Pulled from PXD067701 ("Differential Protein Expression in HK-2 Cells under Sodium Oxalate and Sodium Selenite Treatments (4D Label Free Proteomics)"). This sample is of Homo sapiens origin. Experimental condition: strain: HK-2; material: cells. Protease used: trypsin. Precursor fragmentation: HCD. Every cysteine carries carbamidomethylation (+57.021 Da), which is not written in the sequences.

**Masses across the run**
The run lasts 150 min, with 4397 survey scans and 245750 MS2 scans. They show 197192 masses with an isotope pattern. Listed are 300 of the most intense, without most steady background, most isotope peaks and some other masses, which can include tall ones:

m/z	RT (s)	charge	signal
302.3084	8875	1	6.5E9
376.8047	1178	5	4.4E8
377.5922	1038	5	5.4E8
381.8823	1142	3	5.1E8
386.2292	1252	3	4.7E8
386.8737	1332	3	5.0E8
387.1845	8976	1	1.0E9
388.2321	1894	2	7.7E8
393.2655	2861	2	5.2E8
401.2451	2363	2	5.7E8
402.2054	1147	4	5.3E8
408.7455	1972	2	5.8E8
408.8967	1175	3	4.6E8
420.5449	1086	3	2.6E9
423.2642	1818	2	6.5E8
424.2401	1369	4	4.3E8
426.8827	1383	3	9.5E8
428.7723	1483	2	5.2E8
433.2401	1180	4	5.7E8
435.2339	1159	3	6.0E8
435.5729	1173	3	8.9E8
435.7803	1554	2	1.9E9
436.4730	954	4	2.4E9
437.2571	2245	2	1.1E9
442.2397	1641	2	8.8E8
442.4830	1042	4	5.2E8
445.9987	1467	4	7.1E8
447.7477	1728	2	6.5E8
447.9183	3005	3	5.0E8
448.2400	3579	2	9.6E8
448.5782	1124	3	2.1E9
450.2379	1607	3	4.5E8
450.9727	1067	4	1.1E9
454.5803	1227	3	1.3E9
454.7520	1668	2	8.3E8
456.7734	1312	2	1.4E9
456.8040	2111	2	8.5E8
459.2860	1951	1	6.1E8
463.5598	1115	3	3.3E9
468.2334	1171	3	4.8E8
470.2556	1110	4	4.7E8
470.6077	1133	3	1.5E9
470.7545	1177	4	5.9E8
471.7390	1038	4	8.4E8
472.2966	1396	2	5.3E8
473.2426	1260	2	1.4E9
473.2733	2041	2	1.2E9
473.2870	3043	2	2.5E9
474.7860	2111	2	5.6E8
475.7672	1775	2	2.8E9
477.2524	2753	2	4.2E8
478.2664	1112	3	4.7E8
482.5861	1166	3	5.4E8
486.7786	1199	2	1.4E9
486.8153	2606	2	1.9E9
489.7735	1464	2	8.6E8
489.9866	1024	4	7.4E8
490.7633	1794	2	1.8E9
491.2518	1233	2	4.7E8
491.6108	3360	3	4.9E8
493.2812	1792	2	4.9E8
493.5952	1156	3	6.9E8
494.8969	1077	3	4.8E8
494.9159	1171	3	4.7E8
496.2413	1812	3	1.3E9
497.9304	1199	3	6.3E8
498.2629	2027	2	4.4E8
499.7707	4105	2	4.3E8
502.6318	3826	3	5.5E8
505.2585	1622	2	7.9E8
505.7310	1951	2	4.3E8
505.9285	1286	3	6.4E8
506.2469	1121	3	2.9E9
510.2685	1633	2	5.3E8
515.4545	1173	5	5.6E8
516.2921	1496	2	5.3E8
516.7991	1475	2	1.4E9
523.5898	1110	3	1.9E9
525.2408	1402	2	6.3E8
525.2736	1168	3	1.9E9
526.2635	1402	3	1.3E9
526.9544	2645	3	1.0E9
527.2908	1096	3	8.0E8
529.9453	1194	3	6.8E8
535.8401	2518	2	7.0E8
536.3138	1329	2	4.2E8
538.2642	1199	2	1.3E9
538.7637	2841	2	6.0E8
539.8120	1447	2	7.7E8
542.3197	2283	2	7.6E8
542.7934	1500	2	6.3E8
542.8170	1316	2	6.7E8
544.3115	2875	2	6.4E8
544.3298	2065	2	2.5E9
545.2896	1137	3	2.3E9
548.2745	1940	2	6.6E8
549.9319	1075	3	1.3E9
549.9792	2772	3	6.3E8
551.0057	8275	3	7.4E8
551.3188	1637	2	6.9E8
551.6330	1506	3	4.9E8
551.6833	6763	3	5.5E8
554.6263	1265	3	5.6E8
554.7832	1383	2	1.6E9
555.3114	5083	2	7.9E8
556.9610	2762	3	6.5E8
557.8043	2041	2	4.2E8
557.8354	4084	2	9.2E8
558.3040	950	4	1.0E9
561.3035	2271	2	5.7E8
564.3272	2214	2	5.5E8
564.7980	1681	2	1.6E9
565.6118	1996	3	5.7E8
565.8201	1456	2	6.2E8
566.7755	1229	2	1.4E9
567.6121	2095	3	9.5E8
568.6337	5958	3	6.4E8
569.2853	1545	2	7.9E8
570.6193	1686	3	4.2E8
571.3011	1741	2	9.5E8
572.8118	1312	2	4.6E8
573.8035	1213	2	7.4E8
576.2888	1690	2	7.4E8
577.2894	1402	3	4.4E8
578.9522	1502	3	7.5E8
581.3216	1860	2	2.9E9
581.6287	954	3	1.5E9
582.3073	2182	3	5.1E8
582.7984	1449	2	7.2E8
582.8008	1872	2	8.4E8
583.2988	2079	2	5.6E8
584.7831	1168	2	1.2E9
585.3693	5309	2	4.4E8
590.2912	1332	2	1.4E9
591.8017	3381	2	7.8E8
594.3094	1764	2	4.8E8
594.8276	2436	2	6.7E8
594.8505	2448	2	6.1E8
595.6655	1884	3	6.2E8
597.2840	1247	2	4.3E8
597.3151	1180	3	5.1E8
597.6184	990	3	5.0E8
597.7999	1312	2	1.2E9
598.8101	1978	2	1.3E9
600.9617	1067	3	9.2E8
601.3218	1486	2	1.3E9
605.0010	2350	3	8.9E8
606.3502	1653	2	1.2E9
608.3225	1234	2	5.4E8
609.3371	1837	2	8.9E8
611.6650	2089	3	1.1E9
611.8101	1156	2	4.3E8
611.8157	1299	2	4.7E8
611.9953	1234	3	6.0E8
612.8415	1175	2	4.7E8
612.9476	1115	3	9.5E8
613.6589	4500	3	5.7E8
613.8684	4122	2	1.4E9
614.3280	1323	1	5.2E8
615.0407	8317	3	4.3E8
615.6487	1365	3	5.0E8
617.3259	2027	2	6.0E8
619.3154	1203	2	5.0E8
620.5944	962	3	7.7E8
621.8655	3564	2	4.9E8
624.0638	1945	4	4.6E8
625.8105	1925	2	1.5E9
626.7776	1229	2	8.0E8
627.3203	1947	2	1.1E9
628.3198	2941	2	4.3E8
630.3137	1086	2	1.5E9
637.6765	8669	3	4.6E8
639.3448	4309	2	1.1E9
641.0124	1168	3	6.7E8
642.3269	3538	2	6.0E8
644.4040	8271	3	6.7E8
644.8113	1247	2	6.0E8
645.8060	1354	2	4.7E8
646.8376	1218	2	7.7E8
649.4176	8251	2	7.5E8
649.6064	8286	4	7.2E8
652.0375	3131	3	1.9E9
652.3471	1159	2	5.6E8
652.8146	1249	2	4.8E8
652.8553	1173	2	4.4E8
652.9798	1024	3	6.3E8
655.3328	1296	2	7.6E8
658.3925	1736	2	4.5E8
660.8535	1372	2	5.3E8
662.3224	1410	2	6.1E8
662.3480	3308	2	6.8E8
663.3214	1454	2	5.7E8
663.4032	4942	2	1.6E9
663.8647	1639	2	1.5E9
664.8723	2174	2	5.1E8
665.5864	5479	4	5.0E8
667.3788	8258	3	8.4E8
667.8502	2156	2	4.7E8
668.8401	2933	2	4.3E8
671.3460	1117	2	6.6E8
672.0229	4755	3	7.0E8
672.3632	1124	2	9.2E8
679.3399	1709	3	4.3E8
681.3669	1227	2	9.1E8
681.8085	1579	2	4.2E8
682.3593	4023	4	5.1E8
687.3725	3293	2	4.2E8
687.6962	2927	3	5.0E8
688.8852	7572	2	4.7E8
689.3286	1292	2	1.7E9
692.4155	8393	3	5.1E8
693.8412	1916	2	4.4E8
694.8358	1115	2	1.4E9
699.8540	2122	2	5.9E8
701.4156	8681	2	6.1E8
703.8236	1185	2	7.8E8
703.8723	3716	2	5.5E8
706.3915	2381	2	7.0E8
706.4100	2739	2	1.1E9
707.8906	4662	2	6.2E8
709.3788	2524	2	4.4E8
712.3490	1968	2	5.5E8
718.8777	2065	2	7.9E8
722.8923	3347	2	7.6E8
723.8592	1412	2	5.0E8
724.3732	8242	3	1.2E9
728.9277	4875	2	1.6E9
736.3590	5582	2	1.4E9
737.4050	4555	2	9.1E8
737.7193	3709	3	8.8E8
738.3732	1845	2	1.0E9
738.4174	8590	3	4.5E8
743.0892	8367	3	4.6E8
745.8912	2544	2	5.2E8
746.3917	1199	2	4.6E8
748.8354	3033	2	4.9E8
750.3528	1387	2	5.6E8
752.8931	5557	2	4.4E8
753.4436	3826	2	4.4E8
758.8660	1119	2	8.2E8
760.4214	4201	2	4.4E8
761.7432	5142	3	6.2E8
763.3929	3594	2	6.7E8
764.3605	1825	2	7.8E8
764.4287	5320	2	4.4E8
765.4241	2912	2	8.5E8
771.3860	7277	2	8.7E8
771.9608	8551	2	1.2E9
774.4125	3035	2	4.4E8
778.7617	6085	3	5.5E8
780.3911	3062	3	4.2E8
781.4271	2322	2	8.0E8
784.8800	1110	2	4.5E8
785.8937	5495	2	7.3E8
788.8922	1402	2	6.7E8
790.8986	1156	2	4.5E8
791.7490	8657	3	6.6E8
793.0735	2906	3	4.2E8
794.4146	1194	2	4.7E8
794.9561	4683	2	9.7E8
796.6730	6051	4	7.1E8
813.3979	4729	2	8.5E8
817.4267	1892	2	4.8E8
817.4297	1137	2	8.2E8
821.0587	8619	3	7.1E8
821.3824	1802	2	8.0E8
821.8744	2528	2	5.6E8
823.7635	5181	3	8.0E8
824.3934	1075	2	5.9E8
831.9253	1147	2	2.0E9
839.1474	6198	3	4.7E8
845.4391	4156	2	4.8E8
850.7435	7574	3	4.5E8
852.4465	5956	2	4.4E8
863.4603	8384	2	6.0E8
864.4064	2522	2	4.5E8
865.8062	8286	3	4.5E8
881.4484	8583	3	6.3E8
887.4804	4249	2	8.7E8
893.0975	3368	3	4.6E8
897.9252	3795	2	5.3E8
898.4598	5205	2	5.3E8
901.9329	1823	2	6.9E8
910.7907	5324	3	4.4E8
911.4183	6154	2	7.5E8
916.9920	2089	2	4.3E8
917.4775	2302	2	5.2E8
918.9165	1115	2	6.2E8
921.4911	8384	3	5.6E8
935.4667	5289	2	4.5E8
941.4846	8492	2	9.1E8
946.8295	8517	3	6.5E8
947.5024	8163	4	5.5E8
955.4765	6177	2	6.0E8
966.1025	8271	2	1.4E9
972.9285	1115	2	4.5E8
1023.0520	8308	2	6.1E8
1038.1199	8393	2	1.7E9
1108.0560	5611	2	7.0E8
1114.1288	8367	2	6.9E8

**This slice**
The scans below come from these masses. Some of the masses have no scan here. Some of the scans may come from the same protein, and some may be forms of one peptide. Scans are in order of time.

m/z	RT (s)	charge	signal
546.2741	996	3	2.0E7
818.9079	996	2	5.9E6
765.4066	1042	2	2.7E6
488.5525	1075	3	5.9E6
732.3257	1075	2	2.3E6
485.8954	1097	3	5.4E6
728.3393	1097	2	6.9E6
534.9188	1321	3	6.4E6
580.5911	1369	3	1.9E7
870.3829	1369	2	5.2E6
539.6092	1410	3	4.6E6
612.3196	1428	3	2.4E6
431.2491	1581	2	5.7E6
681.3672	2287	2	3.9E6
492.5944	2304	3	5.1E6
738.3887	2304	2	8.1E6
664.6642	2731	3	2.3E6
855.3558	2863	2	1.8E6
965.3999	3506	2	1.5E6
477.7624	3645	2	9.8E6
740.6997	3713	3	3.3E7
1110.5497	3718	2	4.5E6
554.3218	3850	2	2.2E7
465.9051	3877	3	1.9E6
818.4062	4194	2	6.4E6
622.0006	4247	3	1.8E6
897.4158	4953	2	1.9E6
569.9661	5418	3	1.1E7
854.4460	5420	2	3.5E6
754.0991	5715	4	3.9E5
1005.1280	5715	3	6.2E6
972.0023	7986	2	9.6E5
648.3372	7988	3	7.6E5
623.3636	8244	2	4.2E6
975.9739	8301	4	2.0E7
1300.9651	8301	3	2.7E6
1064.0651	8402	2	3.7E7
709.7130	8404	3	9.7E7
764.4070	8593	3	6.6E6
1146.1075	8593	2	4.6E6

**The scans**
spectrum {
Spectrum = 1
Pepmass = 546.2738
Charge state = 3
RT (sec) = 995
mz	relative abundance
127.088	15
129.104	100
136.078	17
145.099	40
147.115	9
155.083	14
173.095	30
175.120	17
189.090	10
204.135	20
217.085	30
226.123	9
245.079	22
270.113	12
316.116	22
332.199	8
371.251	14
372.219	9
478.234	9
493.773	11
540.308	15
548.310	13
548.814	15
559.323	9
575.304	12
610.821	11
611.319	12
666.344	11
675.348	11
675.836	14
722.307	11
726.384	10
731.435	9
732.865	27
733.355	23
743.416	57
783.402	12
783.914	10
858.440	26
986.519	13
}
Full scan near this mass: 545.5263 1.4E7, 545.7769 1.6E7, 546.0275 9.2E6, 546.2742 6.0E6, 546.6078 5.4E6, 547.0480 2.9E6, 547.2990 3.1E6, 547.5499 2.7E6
Plausible peptides:
#1 ATDEAYKDPSNLQGK (0.99)
Marked peaks: y1-H2O at 129.104, imm. Y at 136.078, a2 at 145.099, y1 at 147.115, b2-H2O at 155.083, b2 at 173.095, TD-CO internal at 189.090, y2 at 204.135, TD internal at 217.085, DE internal at 245.079, b3-H2O at 270.113, DEA internal at 316.116, y3 at 332.199, AYKD internal at 478.234, y9^2+ at 493.773, y5 at 559.323, y10^2+ at 575.304, y11^2+ at 610.821, y11^2+ isotope at 611.319, y12-H2O^2+ at 666.344, y12^2+ at 675.348, y7-NH3 at 726.384, y13^2+ at 732.865, y7 at 743.416, y8 at 858.440, y9 at 986.519

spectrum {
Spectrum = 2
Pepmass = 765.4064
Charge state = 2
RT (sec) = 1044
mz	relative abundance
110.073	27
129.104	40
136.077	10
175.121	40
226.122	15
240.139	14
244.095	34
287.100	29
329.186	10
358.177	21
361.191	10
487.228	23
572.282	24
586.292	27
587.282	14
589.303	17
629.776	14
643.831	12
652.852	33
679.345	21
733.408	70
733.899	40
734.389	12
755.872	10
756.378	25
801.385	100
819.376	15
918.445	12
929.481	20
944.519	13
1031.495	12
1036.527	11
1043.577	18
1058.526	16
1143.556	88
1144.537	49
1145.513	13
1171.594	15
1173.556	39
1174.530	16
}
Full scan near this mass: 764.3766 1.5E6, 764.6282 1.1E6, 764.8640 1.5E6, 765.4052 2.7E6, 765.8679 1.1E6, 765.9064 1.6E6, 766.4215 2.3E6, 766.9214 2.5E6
Plausible peptides:
#1 SRQDVYGPQPQVR (0.70)
#2 other (0.30)
Marked peaks: imm. Y at 136.077, y1 at 175.121, b4 at 487.228, b5 at 586.292, y11^2+ at 643.831, parent-H2O^2+ at 756.378, b9 at 1031.495, y9 at 1043.577

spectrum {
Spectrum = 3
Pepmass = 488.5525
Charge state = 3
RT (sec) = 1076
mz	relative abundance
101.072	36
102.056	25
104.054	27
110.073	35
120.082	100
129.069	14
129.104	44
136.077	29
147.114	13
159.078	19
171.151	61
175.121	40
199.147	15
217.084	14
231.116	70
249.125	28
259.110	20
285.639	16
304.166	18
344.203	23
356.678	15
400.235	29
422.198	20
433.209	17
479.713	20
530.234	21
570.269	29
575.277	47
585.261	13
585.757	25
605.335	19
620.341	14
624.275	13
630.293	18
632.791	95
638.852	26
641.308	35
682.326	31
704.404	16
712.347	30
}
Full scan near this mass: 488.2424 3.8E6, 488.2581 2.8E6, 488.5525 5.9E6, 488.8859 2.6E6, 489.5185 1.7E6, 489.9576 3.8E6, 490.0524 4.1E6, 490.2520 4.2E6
Plausible peptides:
#1 EFQTDMAAHEER (0.99)
Marked peaks: imm. Q at 101.072, a1 at 102.056, imm. M at 104.054, imm. H at 110.073, imm. F at 120.082, y1 at 175.121, TD internal at 217.084, a2 at 249.125, b2-H2O at 259.110, y4^2+ at 285.639, y2 at 304.166, y6^2+ at 356.678, y7^2+ at 422.198, y3 at 433.209, y8^2+ at 479.713, y9^2+ at 530.234, y4 at 570.269, y10-H2O^2+ at 585.261, y10-NH3^2+ at 585.757, y5-NH3 at 624.275, y5 at 641.308, y6 at 712.347

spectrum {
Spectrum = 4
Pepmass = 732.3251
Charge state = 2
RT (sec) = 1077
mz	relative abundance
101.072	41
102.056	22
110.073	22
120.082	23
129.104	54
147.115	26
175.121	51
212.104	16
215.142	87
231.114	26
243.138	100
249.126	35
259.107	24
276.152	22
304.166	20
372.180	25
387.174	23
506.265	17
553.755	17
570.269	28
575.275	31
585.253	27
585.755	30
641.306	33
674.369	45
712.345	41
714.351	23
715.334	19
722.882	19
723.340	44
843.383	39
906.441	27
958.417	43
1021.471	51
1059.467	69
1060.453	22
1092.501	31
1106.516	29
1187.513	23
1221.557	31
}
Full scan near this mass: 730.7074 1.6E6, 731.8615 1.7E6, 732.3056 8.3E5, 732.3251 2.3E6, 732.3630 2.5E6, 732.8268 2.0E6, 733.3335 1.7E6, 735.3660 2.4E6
Same neutral mass as scan 3, at another charge and at about the same time. Shared peaks include scan 3's y1, y2, y4, y5 and y6.
Plausible peptides:
#1 EFQTDMAAHEER (0.99)
Marked peaks: imm. Q at 101.072, a1 at 102.056, imm. H at 110.073, imm. F at 120.082, y1 at 175.121, a2 at 249.126, b2-H2O at 259.107, y2 at 304.166, b3-H2O at 387.174, y4 at 570.269, y10-H2O^2+ at 585.253, y10-NH3^2+ at 585.755, y5 at 641.306, y6 at 712.345, y7 at 843.383, y8 at 958.417, y9 at 1059.467, y10 at 1187.513

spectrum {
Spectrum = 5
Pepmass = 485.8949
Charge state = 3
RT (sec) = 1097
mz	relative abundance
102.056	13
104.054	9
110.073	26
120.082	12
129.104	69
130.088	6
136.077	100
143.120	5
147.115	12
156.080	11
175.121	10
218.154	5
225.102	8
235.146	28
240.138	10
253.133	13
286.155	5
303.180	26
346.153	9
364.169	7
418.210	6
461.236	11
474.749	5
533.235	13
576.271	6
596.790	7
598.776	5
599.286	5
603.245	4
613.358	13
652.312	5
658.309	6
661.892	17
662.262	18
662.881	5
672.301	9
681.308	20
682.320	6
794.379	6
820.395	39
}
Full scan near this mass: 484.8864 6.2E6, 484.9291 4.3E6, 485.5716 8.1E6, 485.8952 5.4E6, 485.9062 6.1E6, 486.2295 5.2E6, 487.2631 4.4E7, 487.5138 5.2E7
Plausible peptides:
#1 HPEPYGLEDDQR (0.99)
Marked peaks: imm. E at 102.056, imm. H at 110.073, imm. Y at 136.077, y1 at 175.121, y2-NH3 at 286.155, y2 at 303.180, b3-H2O at 346.153, b3 at 364.169, y3 at 418.210, y4 at 533.235, y5 at 662.262, b6 at 681.308, b7 at 794.379

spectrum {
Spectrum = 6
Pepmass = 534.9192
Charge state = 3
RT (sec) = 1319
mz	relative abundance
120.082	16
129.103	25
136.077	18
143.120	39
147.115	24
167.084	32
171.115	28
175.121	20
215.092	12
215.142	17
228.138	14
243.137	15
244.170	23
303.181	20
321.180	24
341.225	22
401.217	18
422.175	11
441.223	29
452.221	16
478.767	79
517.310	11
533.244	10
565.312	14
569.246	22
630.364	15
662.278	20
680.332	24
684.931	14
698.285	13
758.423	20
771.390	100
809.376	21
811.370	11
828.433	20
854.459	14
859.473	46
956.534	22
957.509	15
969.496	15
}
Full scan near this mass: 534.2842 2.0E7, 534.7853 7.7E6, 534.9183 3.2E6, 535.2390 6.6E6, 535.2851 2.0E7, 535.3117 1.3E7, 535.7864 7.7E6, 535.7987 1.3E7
Compared with scan 5, this peptide measures about 147.07 Da heavier. Recurring here: scan 5's y1, y2 and y5.
Plausible peptides:
#1 FHPEPYGLEDDQR (0.65)
#2 QFRTEMEDLMSSK selected as M+1 (0.05)
#3 other (0.30)
More than one sequence is compatible with the scan.
Marked peaks (best match): imm. F at 120.082, imm. Y at 136.077, y1 at 175.121, y2 at 303.181, y5 at 662.278

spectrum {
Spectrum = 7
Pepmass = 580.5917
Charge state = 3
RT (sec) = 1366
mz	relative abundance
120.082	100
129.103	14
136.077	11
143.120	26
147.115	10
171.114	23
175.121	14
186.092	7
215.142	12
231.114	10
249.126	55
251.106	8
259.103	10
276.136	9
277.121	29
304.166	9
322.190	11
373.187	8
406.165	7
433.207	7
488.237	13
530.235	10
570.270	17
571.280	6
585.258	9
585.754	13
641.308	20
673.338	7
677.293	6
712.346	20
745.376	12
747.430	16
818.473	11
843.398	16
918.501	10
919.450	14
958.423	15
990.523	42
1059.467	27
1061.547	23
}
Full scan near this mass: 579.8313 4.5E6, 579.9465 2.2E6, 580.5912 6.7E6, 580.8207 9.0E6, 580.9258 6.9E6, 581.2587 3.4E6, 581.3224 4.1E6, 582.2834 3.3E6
Against scan 3, this peptide measures about 276.12 Da heavier. The peaks in common include scan 3's y1, y2, y3, y4, y5, y6 and y9^2+.
Plausible peptides:
#1 FEEFQTDMAAHEER (0.99)
Marked peaks: imm. F at 120.082, y1 at 175.121, a2 at 249.126, FQ internal at 276.136, b2 at 277.121, y2 at 304.166, b3 at 406.165, y3 at 433.207, y9^2+ at 530.235, y4 at 570.270, y10-H2O^2+ at 585.258, y10-NH3^2+ at 585.754, y5 at 641.308, y6 at 712.346, y8 at 958.423, y9 at 1059.467

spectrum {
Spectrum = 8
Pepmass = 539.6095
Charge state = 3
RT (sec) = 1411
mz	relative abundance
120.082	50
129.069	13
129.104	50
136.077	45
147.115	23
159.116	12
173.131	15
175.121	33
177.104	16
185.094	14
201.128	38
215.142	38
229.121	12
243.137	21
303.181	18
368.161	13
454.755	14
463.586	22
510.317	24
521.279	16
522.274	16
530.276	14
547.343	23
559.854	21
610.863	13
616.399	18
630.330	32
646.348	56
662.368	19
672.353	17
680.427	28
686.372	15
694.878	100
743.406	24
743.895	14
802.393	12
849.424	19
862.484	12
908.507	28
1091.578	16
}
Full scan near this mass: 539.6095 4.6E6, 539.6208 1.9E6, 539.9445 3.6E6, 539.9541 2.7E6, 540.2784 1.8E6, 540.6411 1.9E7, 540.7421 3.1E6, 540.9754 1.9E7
Plausible peptides:
#1 IEDPANDTVDFPKR (0.90)
Marked peaks: imm. F at 120.082, y1 at 175.121, a2 at 215.142, b2 at 243.137, y4 at 547.343, y11^2+ at 630.330, y5 at 662.368, y7 at 862.484

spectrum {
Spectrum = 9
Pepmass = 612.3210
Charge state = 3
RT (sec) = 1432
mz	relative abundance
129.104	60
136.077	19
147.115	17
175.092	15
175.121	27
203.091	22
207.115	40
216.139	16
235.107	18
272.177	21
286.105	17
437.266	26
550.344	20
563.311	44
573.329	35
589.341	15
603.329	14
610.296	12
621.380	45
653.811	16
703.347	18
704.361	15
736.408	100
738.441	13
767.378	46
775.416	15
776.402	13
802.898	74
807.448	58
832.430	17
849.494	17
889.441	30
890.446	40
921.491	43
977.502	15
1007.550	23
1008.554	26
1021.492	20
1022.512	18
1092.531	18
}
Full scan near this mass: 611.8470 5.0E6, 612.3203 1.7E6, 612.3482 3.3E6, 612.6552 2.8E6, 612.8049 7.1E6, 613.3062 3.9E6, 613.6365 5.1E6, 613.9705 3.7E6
Plausible peptides:
#1 NGPQDHSHLLYSTIPR (0.85)
#2 other (0.15)
Marked peaks: imm. Y at 136.077, y1 at 175.121, y2 at 272.177, y6 at 736.408, y13-NH3^2+ at 775.416, y14^2+ at 832.430, y7 at 849.494

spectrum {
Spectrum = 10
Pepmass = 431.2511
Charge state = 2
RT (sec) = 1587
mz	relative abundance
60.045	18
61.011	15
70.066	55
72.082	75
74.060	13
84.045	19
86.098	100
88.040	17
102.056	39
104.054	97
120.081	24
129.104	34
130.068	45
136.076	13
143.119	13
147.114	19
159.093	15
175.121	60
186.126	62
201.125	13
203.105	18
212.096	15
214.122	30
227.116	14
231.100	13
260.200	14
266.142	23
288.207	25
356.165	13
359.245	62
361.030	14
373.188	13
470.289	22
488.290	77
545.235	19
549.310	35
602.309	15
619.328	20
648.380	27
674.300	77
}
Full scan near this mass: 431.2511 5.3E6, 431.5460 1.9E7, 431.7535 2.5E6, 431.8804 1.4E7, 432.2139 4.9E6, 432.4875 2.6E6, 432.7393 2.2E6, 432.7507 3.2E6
Plausible peptides:
#1 NVVPTFGK (0.30)
#2 other (0.70)
Marked peaks: imm. P at 70.066, imm. V at 72.082, imm. T at 74.060, imm. F at 120.081, y1-H2O at 129.104, y1 at 147.114, a2 at 186.126, b2 at 214.122, y5 at 549.310, y6 at 648.380

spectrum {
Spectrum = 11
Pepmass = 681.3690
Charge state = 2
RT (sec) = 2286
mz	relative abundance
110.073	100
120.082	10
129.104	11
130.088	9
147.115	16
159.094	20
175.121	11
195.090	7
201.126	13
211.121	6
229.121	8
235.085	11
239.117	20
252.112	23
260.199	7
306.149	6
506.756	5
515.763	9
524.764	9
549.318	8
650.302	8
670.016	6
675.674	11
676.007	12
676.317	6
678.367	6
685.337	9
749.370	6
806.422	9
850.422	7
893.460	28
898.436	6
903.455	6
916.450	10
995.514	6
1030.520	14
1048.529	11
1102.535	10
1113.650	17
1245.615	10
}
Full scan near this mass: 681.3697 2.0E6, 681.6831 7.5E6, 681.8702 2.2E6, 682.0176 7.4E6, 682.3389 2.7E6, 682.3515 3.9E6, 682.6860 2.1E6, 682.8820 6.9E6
Plausible peptides:
#1 RDVDETISWIK (0.55)
#2 other (0.45)
Marked peaks: y1-H2O at 129.104, y1-NH3 at 130.088, y1 at 147.115, imm. W at 159.094, y2 at 260.199, b8-H2O at 898.436, b8 at 916.450, b9 at 1102.535

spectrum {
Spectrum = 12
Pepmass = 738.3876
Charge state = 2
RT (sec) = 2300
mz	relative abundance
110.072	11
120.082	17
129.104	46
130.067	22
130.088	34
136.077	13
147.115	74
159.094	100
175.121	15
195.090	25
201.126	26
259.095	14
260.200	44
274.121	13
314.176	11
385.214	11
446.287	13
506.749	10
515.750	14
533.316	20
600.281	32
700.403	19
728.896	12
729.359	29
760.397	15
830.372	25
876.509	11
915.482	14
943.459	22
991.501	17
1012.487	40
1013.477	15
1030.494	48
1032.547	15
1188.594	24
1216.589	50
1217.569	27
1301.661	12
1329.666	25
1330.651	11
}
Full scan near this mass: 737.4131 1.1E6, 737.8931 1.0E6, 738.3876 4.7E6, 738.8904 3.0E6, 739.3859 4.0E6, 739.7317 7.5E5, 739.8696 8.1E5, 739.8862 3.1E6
Plausible peptides:
#1 NRDVDETISWIK (0.99)
Marked peaks: y1-H2O at 129.104, y1-NH3 at 130.088, y1 at 147.115, imm. W at 159.094, IS internal at 201.126, y2 at 260.200, SW internal at 274.121, b9-H2O^2+ at 506.749, b9^2+ at 515.750, y4 at 533.316, b5 at 600.281, b7 at 830.372, b8 at 943.459, b9-H2O at 1012.487, b9 at 1030.494, y10-NH3 at 1188.594, a11 at 1301.661, b11 at 1329.666

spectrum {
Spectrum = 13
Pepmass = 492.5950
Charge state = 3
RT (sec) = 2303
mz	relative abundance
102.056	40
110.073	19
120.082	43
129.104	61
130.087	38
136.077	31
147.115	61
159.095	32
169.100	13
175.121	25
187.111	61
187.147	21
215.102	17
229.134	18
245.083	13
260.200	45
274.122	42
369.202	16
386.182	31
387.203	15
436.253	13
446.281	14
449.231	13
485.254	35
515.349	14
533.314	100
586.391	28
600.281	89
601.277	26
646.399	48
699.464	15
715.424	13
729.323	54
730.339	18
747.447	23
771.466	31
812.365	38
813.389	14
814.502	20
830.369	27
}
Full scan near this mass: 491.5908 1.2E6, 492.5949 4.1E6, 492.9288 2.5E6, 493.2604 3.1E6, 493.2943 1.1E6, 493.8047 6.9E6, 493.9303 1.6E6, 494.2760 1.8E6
Same neutral mass as scan 12, at another charge and at about the same time. The peaks in common include scan 12's b5, b7, y1, y2 and y4.
Plausible peptides:
#1 NRDVDETISWIK (0.99)
Marked peaks: imm. E at 102.056, y1-H2O at 129.104, y1-NH3 at 130.087, y1 at 147.115, imm. W at 159.095, y2 at 260.200, SW internal at 274.122, b3 at 386.182, y3 at 446.281, b4 at 485.254, y4 at 533.314, b5 at 600.281, y5 at 646.399, b6 at 729.323, y6 at 747.447, b7-H2O at 812.365, b7 at 830.369

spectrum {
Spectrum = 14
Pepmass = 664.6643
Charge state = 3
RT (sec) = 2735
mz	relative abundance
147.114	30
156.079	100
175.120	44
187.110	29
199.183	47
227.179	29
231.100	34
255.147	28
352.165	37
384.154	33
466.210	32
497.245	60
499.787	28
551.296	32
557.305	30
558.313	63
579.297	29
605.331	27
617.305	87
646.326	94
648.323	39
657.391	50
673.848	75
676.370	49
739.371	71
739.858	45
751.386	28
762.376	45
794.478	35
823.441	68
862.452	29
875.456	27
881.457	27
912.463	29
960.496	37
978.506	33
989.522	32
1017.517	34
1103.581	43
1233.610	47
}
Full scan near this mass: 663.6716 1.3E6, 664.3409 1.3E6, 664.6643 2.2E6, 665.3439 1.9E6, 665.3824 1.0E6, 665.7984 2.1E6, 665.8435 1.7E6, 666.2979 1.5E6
Plausible peptides:
#1 ETGNLMISEGHFASETIR (0.99)
Marked peaks: y1 at 175.120, b2 at 231.100, b4-H2O at 384.154, b5-H2O at 497.245, y5 at 605.331, y11^2+ at 617.305, y12^2+ at 673.848, y6 at 676.370, y13^2+ at 739.371, y7 at 823.441, y16^2+ at 881.457, y8 at 960.496, y9 at 1017.517, y11 at 1233.610

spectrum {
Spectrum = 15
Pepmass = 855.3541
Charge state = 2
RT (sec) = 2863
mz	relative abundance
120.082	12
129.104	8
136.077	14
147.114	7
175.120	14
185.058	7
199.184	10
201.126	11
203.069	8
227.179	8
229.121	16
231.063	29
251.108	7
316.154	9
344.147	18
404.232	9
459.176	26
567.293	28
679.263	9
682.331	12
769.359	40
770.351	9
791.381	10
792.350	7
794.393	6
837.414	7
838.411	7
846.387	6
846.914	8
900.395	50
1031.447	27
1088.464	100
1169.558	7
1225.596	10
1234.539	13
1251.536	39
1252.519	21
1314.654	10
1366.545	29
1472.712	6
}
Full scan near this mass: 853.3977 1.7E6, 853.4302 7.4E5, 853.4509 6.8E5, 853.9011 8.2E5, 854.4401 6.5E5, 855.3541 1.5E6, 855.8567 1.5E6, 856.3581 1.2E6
Plausible peptides:
#1 DDLDYGMMSDYGTAR (0.99)
Marked peaks: imm. Y at 136.077, y1 at 175.120, DL-CO internal at 201.126, a2 at 203.069, DL internal at 229.121, b2 at 231.063, a3 at 316.154, b3 at 344.147, y4 at 404.232, b4 at 459.176, y5 at 567.293, b6 at 679.263, y6 at 682.331, y7 at 769.359, y8 at 900.395, y9 at 1031.447, y10 at 1088.464, y11 at 1251.536, y12 at 1366.545

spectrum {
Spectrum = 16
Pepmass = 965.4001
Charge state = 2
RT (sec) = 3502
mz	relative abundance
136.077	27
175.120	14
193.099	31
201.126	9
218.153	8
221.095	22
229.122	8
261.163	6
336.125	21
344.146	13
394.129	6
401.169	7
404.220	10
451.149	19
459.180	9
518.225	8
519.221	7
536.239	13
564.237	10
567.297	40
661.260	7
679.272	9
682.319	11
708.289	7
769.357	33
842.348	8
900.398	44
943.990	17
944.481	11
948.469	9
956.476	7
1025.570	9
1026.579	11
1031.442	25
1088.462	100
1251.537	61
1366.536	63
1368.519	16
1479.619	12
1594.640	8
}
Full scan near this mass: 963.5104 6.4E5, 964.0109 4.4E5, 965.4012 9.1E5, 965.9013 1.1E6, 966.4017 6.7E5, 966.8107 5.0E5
Relative to scan 15, this peptide measures about 220.09 Da heavier. The peaks in common include that scan's y5, y6, y7, y8, y9, y10, y11 and y12. Moved by the same mass: scan 15's b2 to 451.149 (b4 here), b3 to 564.237 (b5 here), b4 to 679.272 (b6 here).
Plausible peptides:
#1 GYDDLDYGMMSDYGTAR (0.99)
Marked peaks: imm. Y at 136.077, y1 at 175.120, a2 at 193.099, DL-CO internal at 201.126, b2 at 221.095, DL internal at 229.122, b3 at 336.125, YDD internal at 394.129, y4 at 404.220, b4 at 451.149, DDLD internal at 459.180, a5 at 536.239, b5 at 564.237, y5 at 567.297, b6-H2O at 661.260, b6 at 679.272, y6 at 682.319, y7 at 769.357, y8 at 900.398, y9 at 1031.442, y10 at 1088.462, y11 at 1251.537, y12 at 1366.536, y13 at 1479.619, y14 at 1594.640

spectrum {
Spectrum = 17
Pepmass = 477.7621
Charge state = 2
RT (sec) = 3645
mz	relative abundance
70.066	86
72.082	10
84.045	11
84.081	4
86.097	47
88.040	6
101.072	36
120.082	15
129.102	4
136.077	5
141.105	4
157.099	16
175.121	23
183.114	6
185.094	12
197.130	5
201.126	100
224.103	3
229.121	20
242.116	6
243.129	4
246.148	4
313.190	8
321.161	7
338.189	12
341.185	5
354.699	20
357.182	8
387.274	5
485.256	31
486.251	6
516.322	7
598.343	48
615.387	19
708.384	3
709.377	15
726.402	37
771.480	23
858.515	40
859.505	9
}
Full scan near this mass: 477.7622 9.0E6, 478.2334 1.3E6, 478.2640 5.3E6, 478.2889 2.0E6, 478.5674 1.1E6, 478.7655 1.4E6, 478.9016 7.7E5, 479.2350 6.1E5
Plausible peptides:
#1 DLQLFYR (0.99)
Marked peaks: imm. Q-NH3 at 84.045, imm. L/I at 86.097, a1 at 88.040, imm. Q at 101.072, imm. F at 120.082, imm. Y at 136.077, y1 at 175.121, a2 at 201.126, b2 at 229.121, y2-NH3 at 321.161, y2 at 338.189, b3 at 357.182, y3 at 485.256, y4 at 598.343, y5-NH3 at 709.377, y5 at 726.402

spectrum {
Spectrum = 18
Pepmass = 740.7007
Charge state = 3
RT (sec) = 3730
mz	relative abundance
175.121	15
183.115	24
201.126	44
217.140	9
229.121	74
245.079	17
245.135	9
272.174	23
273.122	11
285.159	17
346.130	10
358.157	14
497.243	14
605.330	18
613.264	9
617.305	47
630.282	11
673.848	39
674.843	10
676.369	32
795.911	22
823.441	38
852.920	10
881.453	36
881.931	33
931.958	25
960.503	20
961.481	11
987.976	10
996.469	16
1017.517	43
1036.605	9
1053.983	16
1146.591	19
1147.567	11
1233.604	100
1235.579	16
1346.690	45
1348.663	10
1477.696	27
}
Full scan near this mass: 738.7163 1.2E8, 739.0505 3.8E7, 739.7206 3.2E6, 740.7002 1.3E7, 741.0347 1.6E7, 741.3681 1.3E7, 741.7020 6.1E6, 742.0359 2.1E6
Against scan 14, this peptide measures about 228.11 Da heavier. Recurring here: scan 14's y6, y7, y8, y9, y11, y11^2+, y12^2+ and y16^2+.
Plausible peptides:
#1 LDETGNLMISEGHFASETIR (0.99)
Marked peaks: y1 at 175.121, a2 at 201.126, LM-CO internal at 217.140, b2 at 229.121, DE internal at 245.079, LM internal at 245.135, TGN internal at 273.122, GNL internal at 285.159, DET internal at 346.130, b3 at 358.157, y5 at 605.330, b6-NH3 at 613.264, y11^2+ at 617.305, b6 at 630.282, y12^2+ at 673.848, y6 at 676.369, y14^2+ at 795.911, y7 at 823.441, y15^2+ at 852.920, y16^2+ at 881.453, y17^2+ at 931.958, y8 at 960.503, y18-NH3^2+ at 987.976, y18^2+ at 996.469, y9 at 1017.517, y19^2+ at 1053.983, y11 at 1233.604, y12 at 1346.690, y13 at 1477.696

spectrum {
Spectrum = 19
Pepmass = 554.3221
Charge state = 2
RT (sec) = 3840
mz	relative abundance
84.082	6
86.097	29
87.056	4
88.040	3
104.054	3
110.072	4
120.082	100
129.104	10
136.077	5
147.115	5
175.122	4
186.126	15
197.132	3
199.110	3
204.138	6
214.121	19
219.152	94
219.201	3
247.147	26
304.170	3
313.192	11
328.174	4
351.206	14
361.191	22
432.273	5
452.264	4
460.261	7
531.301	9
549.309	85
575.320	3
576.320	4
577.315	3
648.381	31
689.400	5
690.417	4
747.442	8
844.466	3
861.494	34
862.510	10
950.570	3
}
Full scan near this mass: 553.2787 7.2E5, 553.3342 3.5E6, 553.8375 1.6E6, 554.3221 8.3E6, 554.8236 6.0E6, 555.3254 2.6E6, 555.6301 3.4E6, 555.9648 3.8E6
Plausible peptides:
#1 FVNVVPTFGK (0.99)
Marked peaks: imm. K-NH3 at 84.082, imm. N at 87.056, imm. F at 120.082, y1-H2O at 129.104, y1 at 147.115, y2-H2O at 186.126, VP internal at 197.132, PT internal at 199.110, y2 at 204.138, VN internal at 214.121, a2 at 219.152, b2 at 247.147, VNV internal at 313.192, y3 at 351.206, b3 at 361.191, b4 at 460.261, y5-H2O at 531.301, y5 at 549.309, y6 at 648.381, y7 at 747.442, y8-NH3 at 844.466, y8 at 861.494

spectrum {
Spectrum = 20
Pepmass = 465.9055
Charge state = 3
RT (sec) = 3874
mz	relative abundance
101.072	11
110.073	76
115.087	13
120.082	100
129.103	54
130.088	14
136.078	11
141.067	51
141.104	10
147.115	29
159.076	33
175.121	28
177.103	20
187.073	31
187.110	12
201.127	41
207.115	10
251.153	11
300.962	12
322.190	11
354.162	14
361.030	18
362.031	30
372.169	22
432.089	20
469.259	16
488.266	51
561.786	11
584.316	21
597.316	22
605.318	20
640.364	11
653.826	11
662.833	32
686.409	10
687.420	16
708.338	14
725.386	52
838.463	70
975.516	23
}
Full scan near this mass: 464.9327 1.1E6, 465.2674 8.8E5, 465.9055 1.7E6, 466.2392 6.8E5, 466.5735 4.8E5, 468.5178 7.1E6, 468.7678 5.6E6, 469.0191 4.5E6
Plausible peptides:
#1 ADSFHLQQFFR (0.99)
Marked peaks: imm. Q at 101.072, imm. H at 110.073, imm. F at 120.082, a2 at 159.076, y1 at 175.121, b2 at 187.073, HL internal at 251.153, y2 at 322.190, SFH-H2O internal at 354.162, SFH internal at 372.169, y3 at 469.259, y7^2+ at 488.266, y4 at 597.316, y9^2+ at 605.318, y10-H2O^2+ at 653.826, y10^2+ at 662.833, y5 at 725.386, y6 at 838.463, y7 at 975.516

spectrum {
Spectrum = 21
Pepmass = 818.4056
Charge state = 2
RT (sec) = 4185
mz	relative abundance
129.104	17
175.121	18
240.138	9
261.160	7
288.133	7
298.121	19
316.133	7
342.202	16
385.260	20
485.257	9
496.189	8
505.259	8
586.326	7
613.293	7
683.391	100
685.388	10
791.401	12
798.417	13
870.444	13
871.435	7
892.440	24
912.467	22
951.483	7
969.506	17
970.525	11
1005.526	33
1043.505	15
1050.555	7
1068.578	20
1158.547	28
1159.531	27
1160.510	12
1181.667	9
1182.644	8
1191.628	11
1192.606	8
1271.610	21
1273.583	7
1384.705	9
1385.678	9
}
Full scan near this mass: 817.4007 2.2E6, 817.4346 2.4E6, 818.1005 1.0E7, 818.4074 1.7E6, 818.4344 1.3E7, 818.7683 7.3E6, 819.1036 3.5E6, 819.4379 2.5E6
Plausible peptides:
#1 EWESVLTNTAGCLR (0.90)
Marked peaks: y1 at 175.121, b2-H2O at 298.121, b2 at 316.133, y4 at 505.259, y8 at 892.440, y9 at 1005.526, y11 at 1191.628

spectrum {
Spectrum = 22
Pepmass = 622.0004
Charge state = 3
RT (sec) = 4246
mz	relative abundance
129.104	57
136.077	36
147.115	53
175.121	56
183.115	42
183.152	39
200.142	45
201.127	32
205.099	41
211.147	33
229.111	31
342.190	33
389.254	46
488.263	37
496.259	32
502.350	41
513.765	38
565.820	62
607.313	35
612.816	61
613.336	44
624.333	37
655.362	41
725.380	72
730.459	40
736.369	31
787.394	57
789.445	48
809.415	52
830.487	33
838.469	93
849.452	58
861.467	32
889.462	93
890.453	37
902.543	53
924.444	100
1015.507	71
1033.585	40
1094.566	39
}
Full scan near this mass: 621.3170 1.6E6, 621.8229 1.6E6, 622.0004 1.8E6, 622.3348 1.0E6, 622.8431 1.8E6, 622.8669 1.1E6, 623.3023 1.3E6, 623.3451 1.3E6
Against scan 20, this peptide measures about 468.28 Da heavier. The peaks in common include that scan's y1, y5, y6 and y7^2+. Moved by the same mass: that scan's b2 to 655.362 (b6 here).
Plausible peptides:
#1 RAQLADSFHLQQFFR (0.90)
Marked peaks: y1 at 175.121, y7^2+ at 488.263, b9^2+ at 513.765, b6 at 655.362, y5 at 725.380, y6 at 838.469, a8 at 861.467, b8 at 889.462

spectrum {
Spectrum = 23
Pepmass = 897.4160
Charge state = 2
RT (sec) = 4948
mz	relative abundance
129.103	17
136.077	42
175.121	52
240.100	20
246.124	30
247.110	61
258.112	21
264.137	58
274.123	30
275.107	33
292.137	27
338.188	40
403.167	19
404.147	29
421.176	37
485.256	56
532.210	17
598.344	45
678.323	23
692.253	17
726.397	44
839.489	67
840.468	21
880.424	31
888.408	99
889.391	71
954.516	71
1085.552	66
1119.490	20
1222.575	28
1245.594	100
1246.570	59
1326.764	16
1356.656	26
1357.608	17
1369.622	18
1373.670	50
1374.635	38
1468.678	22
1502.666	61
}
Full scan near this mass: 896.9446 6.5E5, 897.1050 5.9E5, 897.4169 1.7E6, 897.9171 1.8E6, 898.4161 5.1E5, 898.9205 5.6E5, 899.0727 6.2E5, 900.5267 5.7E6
Relative to scan 17, the neutral mass is about 839.31 Da heavier. Shared peaks include scan 17's y1, y2, y3, y4 and y5.
Plausible peptides:
#1 QYEQCMDLQLFYR (0.99)
Marked peaks: imm. Y at 136.077, y1 at 175.121, EQ-H2O internal at 240.100, EQ internal at 258.112, a2 at 264.137, b2-H2O at 274.123, b2-NH3 at 275.107, b2 at 292.137, y2 at 338.188, b3-H2O at 403.167, b3-NH3 at 404.147, b3 at 421.176, y3 at 485.256, b4-NH3 at 532.210, y4 at 598.344, y10-H2O^2+ at 678.323, b5-NH3 at 692.253, y5 at 726.397, y6 at 839.489, parent-H2O^2+ at 888.408, y7 at 954.516, y8 at 1085.552, y9 at 1245.594, y10 at 1373.670

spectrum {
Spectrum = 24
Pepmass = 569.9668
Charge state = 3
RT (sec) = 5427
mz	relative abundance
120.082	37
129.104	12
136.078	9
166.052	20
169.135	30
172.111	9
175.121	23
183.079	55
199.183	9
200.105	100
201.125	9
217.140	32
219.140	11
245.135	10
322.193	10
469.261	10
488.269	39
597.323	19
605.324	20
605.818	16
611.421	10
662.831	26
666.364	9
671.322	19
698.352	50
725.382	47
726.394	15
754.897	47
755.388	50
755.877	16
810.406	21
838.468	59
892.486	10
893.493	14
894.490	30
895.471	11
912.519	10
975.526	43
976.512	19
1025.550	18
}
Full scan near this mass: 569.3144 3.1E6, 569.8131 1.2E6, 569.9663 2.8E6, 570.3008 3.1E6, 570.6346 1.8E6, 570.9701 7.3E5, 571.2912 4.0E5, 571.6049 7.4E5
Against scan 22, the neutral mass is about 156.10 Da lighter. Shared peaks include that scan's y1, y5, y6 and y7^2+.
Plausible peptides:
#1 AQLADSFHLQQFFR (0.99)
Marked peaks: imm. F at 120.082, a2 at 172.111, y1 at 175.121, b2-NH3 at 183.079, b2 at 200.105, y2 at 322.193, y3 at 469.261, y7^2+ at 488.269, y4 at 597.323, y9^2+ at 605.324, y10^2+ at 662.831, y11^2+ at 698.352, y5 at 725.382, y12^2+ at 754.897, y13-NH3^2+ at 810.406, y6 at 838.468, y7 at 975.526

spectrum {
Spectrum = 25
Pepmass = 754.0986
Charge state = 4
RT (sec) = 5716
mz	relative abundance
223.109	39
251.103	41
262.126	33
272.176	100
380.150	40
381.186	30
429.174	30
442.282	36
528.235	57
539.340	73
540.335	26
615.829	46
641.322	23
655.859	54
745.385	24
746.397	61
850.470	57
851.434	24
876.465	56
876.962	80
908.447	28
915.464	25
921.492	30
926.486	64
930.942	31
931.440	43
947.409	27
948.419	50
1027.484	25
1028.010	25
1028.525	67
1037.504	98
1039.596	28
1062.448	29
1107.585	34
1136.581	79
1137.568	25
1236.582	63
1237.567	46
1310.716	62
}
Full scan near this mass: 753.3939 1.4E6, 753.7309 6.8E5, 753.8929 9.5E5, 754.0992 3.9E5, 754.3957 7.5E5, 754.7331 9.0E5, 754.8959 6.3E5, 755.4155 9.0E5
Plausible peptides:
#1 SYEDMIGEEVPSDQYYWAPLAQHER (0.90)
Marked peaks: a2 at 223.109, b2 at 251.103, b3 at 380.150, y7 at 850.470, y8 at 921.492, y15^2+ at 930.942, y15^2+ isotope at 931.440, y9 at 1107.585

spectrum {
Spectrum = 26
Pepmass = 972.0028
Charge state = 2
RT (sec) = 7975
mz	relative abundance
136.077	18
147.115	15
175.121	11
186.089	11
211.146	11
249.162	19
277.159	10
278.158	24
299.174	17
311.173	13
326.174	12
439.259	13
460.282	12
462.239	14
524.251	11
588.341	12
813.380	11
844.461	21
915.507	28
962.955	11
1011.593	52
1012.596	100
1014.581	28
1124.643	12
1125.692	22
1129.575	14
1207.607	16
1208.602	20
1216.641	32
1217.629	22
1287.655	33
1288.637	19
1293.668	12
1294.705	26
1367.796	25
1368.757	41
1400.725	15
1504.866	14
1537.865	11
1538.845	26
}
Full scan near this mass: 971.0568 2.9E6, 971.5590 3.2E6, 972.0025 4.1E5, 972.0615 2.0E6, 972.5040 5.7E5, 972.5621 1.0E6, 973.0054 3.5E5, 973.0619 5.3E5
Plausible peptides:
#1 INADELASDVAGAEALLDR (0.90)
Marked peaks: y1 at 175.121, b3 at 299.174, y8 at 844.461, y9 at 915.507, y10 at 1014.581, y11 at 1129.575, y12 at 1216.641, y13 at 1287.655, y14 at 1400.725

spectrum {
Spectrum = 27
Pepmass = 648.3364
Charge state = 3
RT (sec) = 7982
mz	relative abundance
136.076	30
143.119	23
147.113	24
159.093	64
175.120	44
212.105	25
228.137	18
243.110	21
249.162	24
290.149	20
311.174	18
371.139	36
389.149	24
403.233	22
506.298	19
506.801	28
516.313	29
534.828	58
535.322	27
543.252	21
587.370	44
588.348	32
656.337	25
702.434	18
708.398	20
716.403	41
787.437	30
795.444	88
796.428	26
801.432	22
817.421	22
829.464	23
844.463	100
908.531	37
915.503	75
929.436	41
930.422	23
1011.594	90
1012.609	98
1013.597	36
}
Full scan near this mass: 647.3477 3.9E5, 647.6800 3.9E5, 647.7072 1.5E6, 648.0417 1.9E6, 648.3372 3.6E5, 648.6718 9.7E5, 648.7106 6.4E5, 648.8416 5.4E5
The same neutral mass as scan 26, in a different charge state and at about the same time. The peaks in common include scan 26's y1, y8 and y9.
Plausible peptides:
#1 INADELASDVAGAEALLDR (0.99)
Marked peaks: y1 at 175.120, b2 at 228.137, y2 at 290.149, y3 at 403.233, y4 at 516.313, b5 at 543.252, b6 at 656.337, y6 at 716.403, y7 at 787.437, y8 at 844.463, y9 at 915.503, b9 at 929.436

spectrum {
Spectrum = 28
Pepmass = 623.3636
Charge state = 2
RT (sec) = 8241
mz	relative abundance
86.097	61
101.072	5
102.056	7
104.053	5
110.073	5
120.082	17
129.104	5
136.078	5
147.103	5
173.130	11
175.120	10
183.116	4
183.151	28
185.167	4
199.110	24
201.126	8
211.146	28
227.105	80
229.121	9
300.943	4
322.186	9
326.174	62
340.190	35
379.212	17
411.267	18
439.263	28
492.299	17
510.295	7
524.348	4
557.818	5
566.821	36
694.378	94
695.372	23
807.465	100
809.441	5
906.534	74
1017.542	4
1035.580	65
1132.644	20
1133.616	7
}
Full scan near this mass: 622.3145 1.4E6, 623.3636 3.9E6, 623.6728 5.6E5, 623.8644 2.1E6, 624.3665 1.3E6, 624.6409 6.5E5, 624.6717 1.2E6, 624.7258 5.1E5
Plausible peptides:
#1 LPEVIAMLGFR (0.99)
Marked peaks: imm. L/I at 86.097, imm. E at 102.056, imm. M at 104.053, imm. F at 120.082, y1 at 175.120, a2 at 183.151, PE-CO internal at 199.110, EV-CO internal at 201.126, b2 at 211.146, PE internal at 227.105, EV internal at 229.121, y2 at 322.186, PEV internal at 326.174, b3 at 340.190, y3 at 379.212, a4 at 411.267, b4 at 439.263, y4 at 492.299, PEVIA internal at 510.295, y10-H2O^2+ at 557.818, y10^2+ at 566.821, y6 at 694.378, y7 at 807.465, y8 at 906.534, y9 at 1035.580, y10 at 1132.644

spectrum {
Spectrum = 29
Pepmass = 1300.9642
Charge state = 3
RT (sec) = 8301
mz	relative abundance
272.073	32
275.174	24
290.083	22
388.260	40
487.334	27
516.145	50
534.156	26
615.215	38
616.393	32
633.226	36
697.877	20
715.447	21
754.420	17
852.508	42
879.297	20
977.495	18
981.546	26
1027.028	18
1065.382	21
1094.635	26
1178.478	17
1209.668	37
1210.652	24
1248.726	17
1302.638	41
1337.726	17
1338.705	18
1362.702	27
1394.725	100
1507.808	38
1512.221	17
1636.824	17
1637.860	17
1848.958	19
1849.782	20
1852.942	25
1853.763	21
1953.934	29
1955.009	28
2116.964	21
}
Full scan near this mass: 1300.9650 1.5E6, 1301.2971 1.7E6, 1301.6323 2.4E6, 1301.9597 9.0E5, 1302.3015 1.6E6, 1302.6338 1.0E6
Plausible peptides:
#1 ECEDVMDWINDKEAIVTSEELGQDLEHVEVLQK (0.99)
Marked peaks: b2-H2O at 272.073, y2 at 275.174, b2 at 290.083, y3 at 388.260, y4 at 487.334, b4-H2O at 516.145, b4 at 534.156, b5-H2O at 615.215, b5 at 633.226, y12^2+ at 697.877, y6 at 715.447, y13^2+ at 754.420, y7 at 852.508, b7 at 879.297, y17^2+ at 977.495, y8 at 981.546, y18^2+ at 1027.028, b8 at 1065.382, y9 at 1094.635, b9 at 1178.478, y10 at 1209.668, y11 at 1337.726, y12 at 1394.725, y13 at 1507.808, y16 at 1852.942

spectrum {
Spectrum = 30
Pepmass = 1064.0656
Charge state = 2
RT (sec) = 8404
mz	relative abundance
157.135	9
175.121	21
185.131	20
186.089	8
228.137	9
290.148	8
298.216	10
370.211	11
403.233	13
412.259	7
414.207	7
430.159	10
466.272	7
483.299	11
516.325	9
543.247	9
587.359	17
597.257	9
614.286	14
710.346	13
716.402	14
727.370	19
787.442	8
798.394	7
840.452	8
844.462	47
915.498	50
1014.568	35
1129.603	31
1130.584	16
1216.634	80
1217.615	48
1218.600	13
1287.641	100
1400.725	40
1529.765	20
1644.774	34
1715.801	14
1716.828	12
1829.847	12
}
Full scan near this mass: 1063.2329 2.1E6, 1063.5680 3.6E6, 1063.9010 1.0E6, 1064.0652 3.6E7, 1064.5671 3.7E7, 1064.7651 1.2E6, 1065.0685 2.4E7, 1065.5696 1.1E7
Relative to scan 26, this peptide measures about 184.13 Da heavier. Shared peaks include that scan's y1, y8, y9, y10 and y12. Shifted by that mass: that scan's b3 to 483.299 (b5 here).
Plausible peptides:
#1 ALINADELASDVAGAEALLDR (0.99)
Marked peaks: a2 at 157.135, y1 at 175.121, b2 at 185.131, NA internal at 186.089, IN internal at 228.137, y2 at 290.148, b3 at 298.216, y3 at 403.233, b4 at 412.259, NADE internal at 430.159, b5-NH3 at 466.272, b5 at 483.299, y4 at 516.325, y5 at 587.359, b7-NH3 at 710.346, y6 at 716.402, b7 at 727.370, y7 at 787.442, b8 at 840.452, y8 at 844.462, y9 at 915.498, y10 at 1014.568, y11 at 1129.603, y12 at 1216.634

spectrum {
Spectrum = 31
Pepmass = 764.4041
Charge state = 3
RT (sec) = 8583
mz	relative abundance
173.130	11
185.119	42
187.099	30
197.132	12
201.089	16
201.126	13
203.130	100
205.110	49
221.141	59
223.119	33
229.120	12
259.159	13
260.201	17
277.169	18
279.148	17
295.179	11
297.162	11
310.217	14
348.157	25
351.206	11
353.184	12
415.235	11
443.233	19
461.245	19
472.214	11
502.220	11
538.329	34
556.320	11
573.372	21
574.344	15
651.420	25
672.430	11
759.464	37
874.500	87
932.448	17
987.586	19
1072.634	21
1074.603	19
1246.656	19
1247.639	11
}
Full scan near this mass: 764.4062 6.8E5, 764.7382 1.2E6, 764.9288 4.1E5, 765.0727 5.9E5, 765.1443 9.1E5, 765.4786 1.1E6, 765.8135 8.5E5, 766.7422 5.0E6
Plausible peptides:
#1 EAFLLNEDLGDSLDSVEALLK (0.99)
Marked peaks: b2 at 201.089, y2 at 260.201, b3 at 348.157, b4-H2O at 443.233, b4 at 461.245, b5-H2O at 556.320, y5 at 573.372, y6 at 672.430, y7 at 759.464, y8 at 874.500, b8 at 932.448, y9 at 987.586, y10 at 1074.603, y12 at 1246.656

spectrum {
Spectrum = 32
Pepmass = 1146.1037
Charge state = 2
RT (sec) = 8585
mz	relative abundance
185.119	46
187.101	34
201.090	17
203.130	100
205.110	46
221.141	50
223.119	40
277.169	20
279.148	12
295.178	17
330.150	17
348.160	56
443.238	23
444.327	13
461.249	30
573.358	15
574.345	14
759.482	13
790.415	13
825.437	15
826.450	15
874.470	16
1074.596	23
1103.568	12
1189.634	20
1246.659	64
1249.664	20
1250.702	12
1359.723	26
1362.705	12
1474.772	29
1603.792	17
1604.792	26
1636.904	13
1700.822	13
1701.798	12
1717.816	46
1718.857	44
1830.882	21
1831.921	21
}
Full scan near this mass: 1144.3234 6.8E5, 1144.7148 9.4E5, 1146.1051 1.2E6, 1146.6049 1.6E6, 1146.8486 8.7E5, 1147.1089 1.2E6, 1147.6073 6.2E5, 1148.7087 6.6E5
The same neutral mass as scan 31, at another charge and at about the same time. Recurring here: that scan's b2, b3, y5, y10 and y12.
Plausible peptides:
#1 EAFLLNEDLGDSLDSVEALLK (0.99)
Marked peaks: b2 at 201.090, b3-H2O at 330.150, b3 at 348.160, b4-H2O at 443.238, y5 at 573.358, y10 at 1074.596, y11 at 1189.634, y12 at 1246.659, y13 at 1359.723, y14 at 1474.772, y15 at 1603.792, y15 isotope at 1604.792, b16-H2O at 1700.822, b16-NH3 at 1701.798, y16 at 1717.816

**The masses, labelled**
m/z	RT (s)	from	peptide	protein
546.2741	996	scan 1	ATDEAYKDPSNLQGK	SPTAN1
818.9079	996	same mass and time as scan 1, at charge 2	ATDEAYKDPSNLQGK	SPTAN1
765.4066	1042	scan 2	SRQDVYGPQPQVR (uncertain)	CTNND1, if the peptide is right
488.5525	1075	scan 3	EFQTDMAAHEER	SPTAN1
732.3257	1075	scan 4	EFQTDMAAHEER	SPTAN1
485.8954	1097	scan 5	HPEPYGLEDDQR	CTNND1
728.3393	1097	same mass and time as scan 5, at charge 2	HPEPYGLEDDQR	CTNND1
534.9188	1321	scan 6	FHPEPYGLEDDQR (uncertain)	CTNND1, if the peptide is right
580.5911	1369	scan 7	FEEFQTDMAAHEER	SPTAN1
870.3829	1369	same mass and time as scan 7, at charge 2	FEEFQTDMAAHEER	SPTAN1
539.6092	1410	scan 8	IEDPANDTVDFPKR	CTNND1
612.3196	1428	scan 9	NGPQDHSHLLYSTIPR	CTNND1
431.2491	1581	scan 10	NVVPTFGK (only a guess)	FAU, if the peptide is right
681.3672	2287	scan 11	RDVDETISWIK (uncertain)	SPTAN1, if the peptide is right
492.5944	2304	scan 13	NRDVDETISWIK	SPTAN1
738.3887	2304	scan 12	NRDVDETISWIK	SPTAN1
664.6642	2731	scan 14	ETGNLMISEGHFASETIR	SPTAN1
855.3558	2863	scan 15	DDLDYGMMSDYGTAR	CTNND1
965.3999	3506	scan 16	GYDDLDYGMMSDYGTAR	CTNND1
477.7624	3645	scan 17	DLQLFYR	SPTAN1
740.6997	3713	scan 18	LDETGNLMISEGHFASETIR	SPTAN1
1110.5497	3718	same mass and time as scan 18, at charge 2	LDETGNLMISEGHFASETIR	SPTAN1
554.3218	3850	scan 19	FVNVVPTFGK	FAU
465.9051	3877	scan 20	ADSFHLQQFFR	SPTAN1
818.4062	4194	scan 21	EWESVLTNTAGCLR	CTNND1
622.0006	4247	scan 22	RAQLADSFHLQQFFR	SPTAN1
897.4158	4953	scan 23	QYEQCMDLQLFYR	SPTAN1
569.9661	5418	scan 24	AQLADSFHLQQFFR	SPTAN1
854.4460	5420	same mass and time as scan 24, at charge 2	AQLADSFHLQQFFR	SPTAN1
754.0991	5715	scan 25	SYEDMIGEEVPSDQYYWAPLAQHER	CTNND1
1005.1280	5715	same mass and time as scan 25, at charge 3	SYEDMIGEEVPSDQYYWAPLAQHER	CTNND1
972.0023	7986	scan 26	INADELASDVAGAEALLDR	SPTAN1
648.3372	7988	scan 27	INADELASDVAGAEALLDR	SPTAN1
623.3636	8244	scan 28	LPEVIAMLGFR	CTNND1
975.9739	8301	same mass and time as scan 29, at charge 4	ECEDVMDWINDKEAIVTSEELGQDLEHVEVLQK	SPTAN1
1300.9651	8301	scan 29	ECEDVMDWINDKEAIVTSEELGQDLEHVEVLQK	SPTAN1
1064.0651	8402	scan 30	ALINADELASDVAGAEALLDR	SPTAN1
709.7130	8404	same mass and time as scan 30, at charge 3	ALINADELASDVAGAEALLDR	SPTAN1
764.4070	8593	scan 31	EAFLLNEDLGDSLDSVEALLK	SPTAN1
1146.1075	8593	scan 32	EAFLLNEDLGDSLDSVEALLK	SPTAN1

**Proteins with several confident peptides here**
- Scans 1, 3, 4, 7, 12, 13, 14, 17, 18, 20, 22, 23, 24, 26, 27, 29, 30, 31 and 32: 15 peptides of Spectrin alpha chain, non-erythrocytic 1 (SPTAN1, Q13813). These scans cover residues 102-121, 157-189, 191-204, 261-272, 382-402, 462-474, 487-507, 566-580 and 596-610 of its 2472 residues. Scan 11 may belong here too.
- Scans 5, 8, 9, 15, 16, 21, 25 and 28: 8 peptides of Catenin delta-1 (CTNND1, O60716). These scans cover residues 86-101, 276-287, 290-306, 320-344, 368-378, 522-535 and 636-649 of its 968 residues. Scans 2 and 6 may belong here too.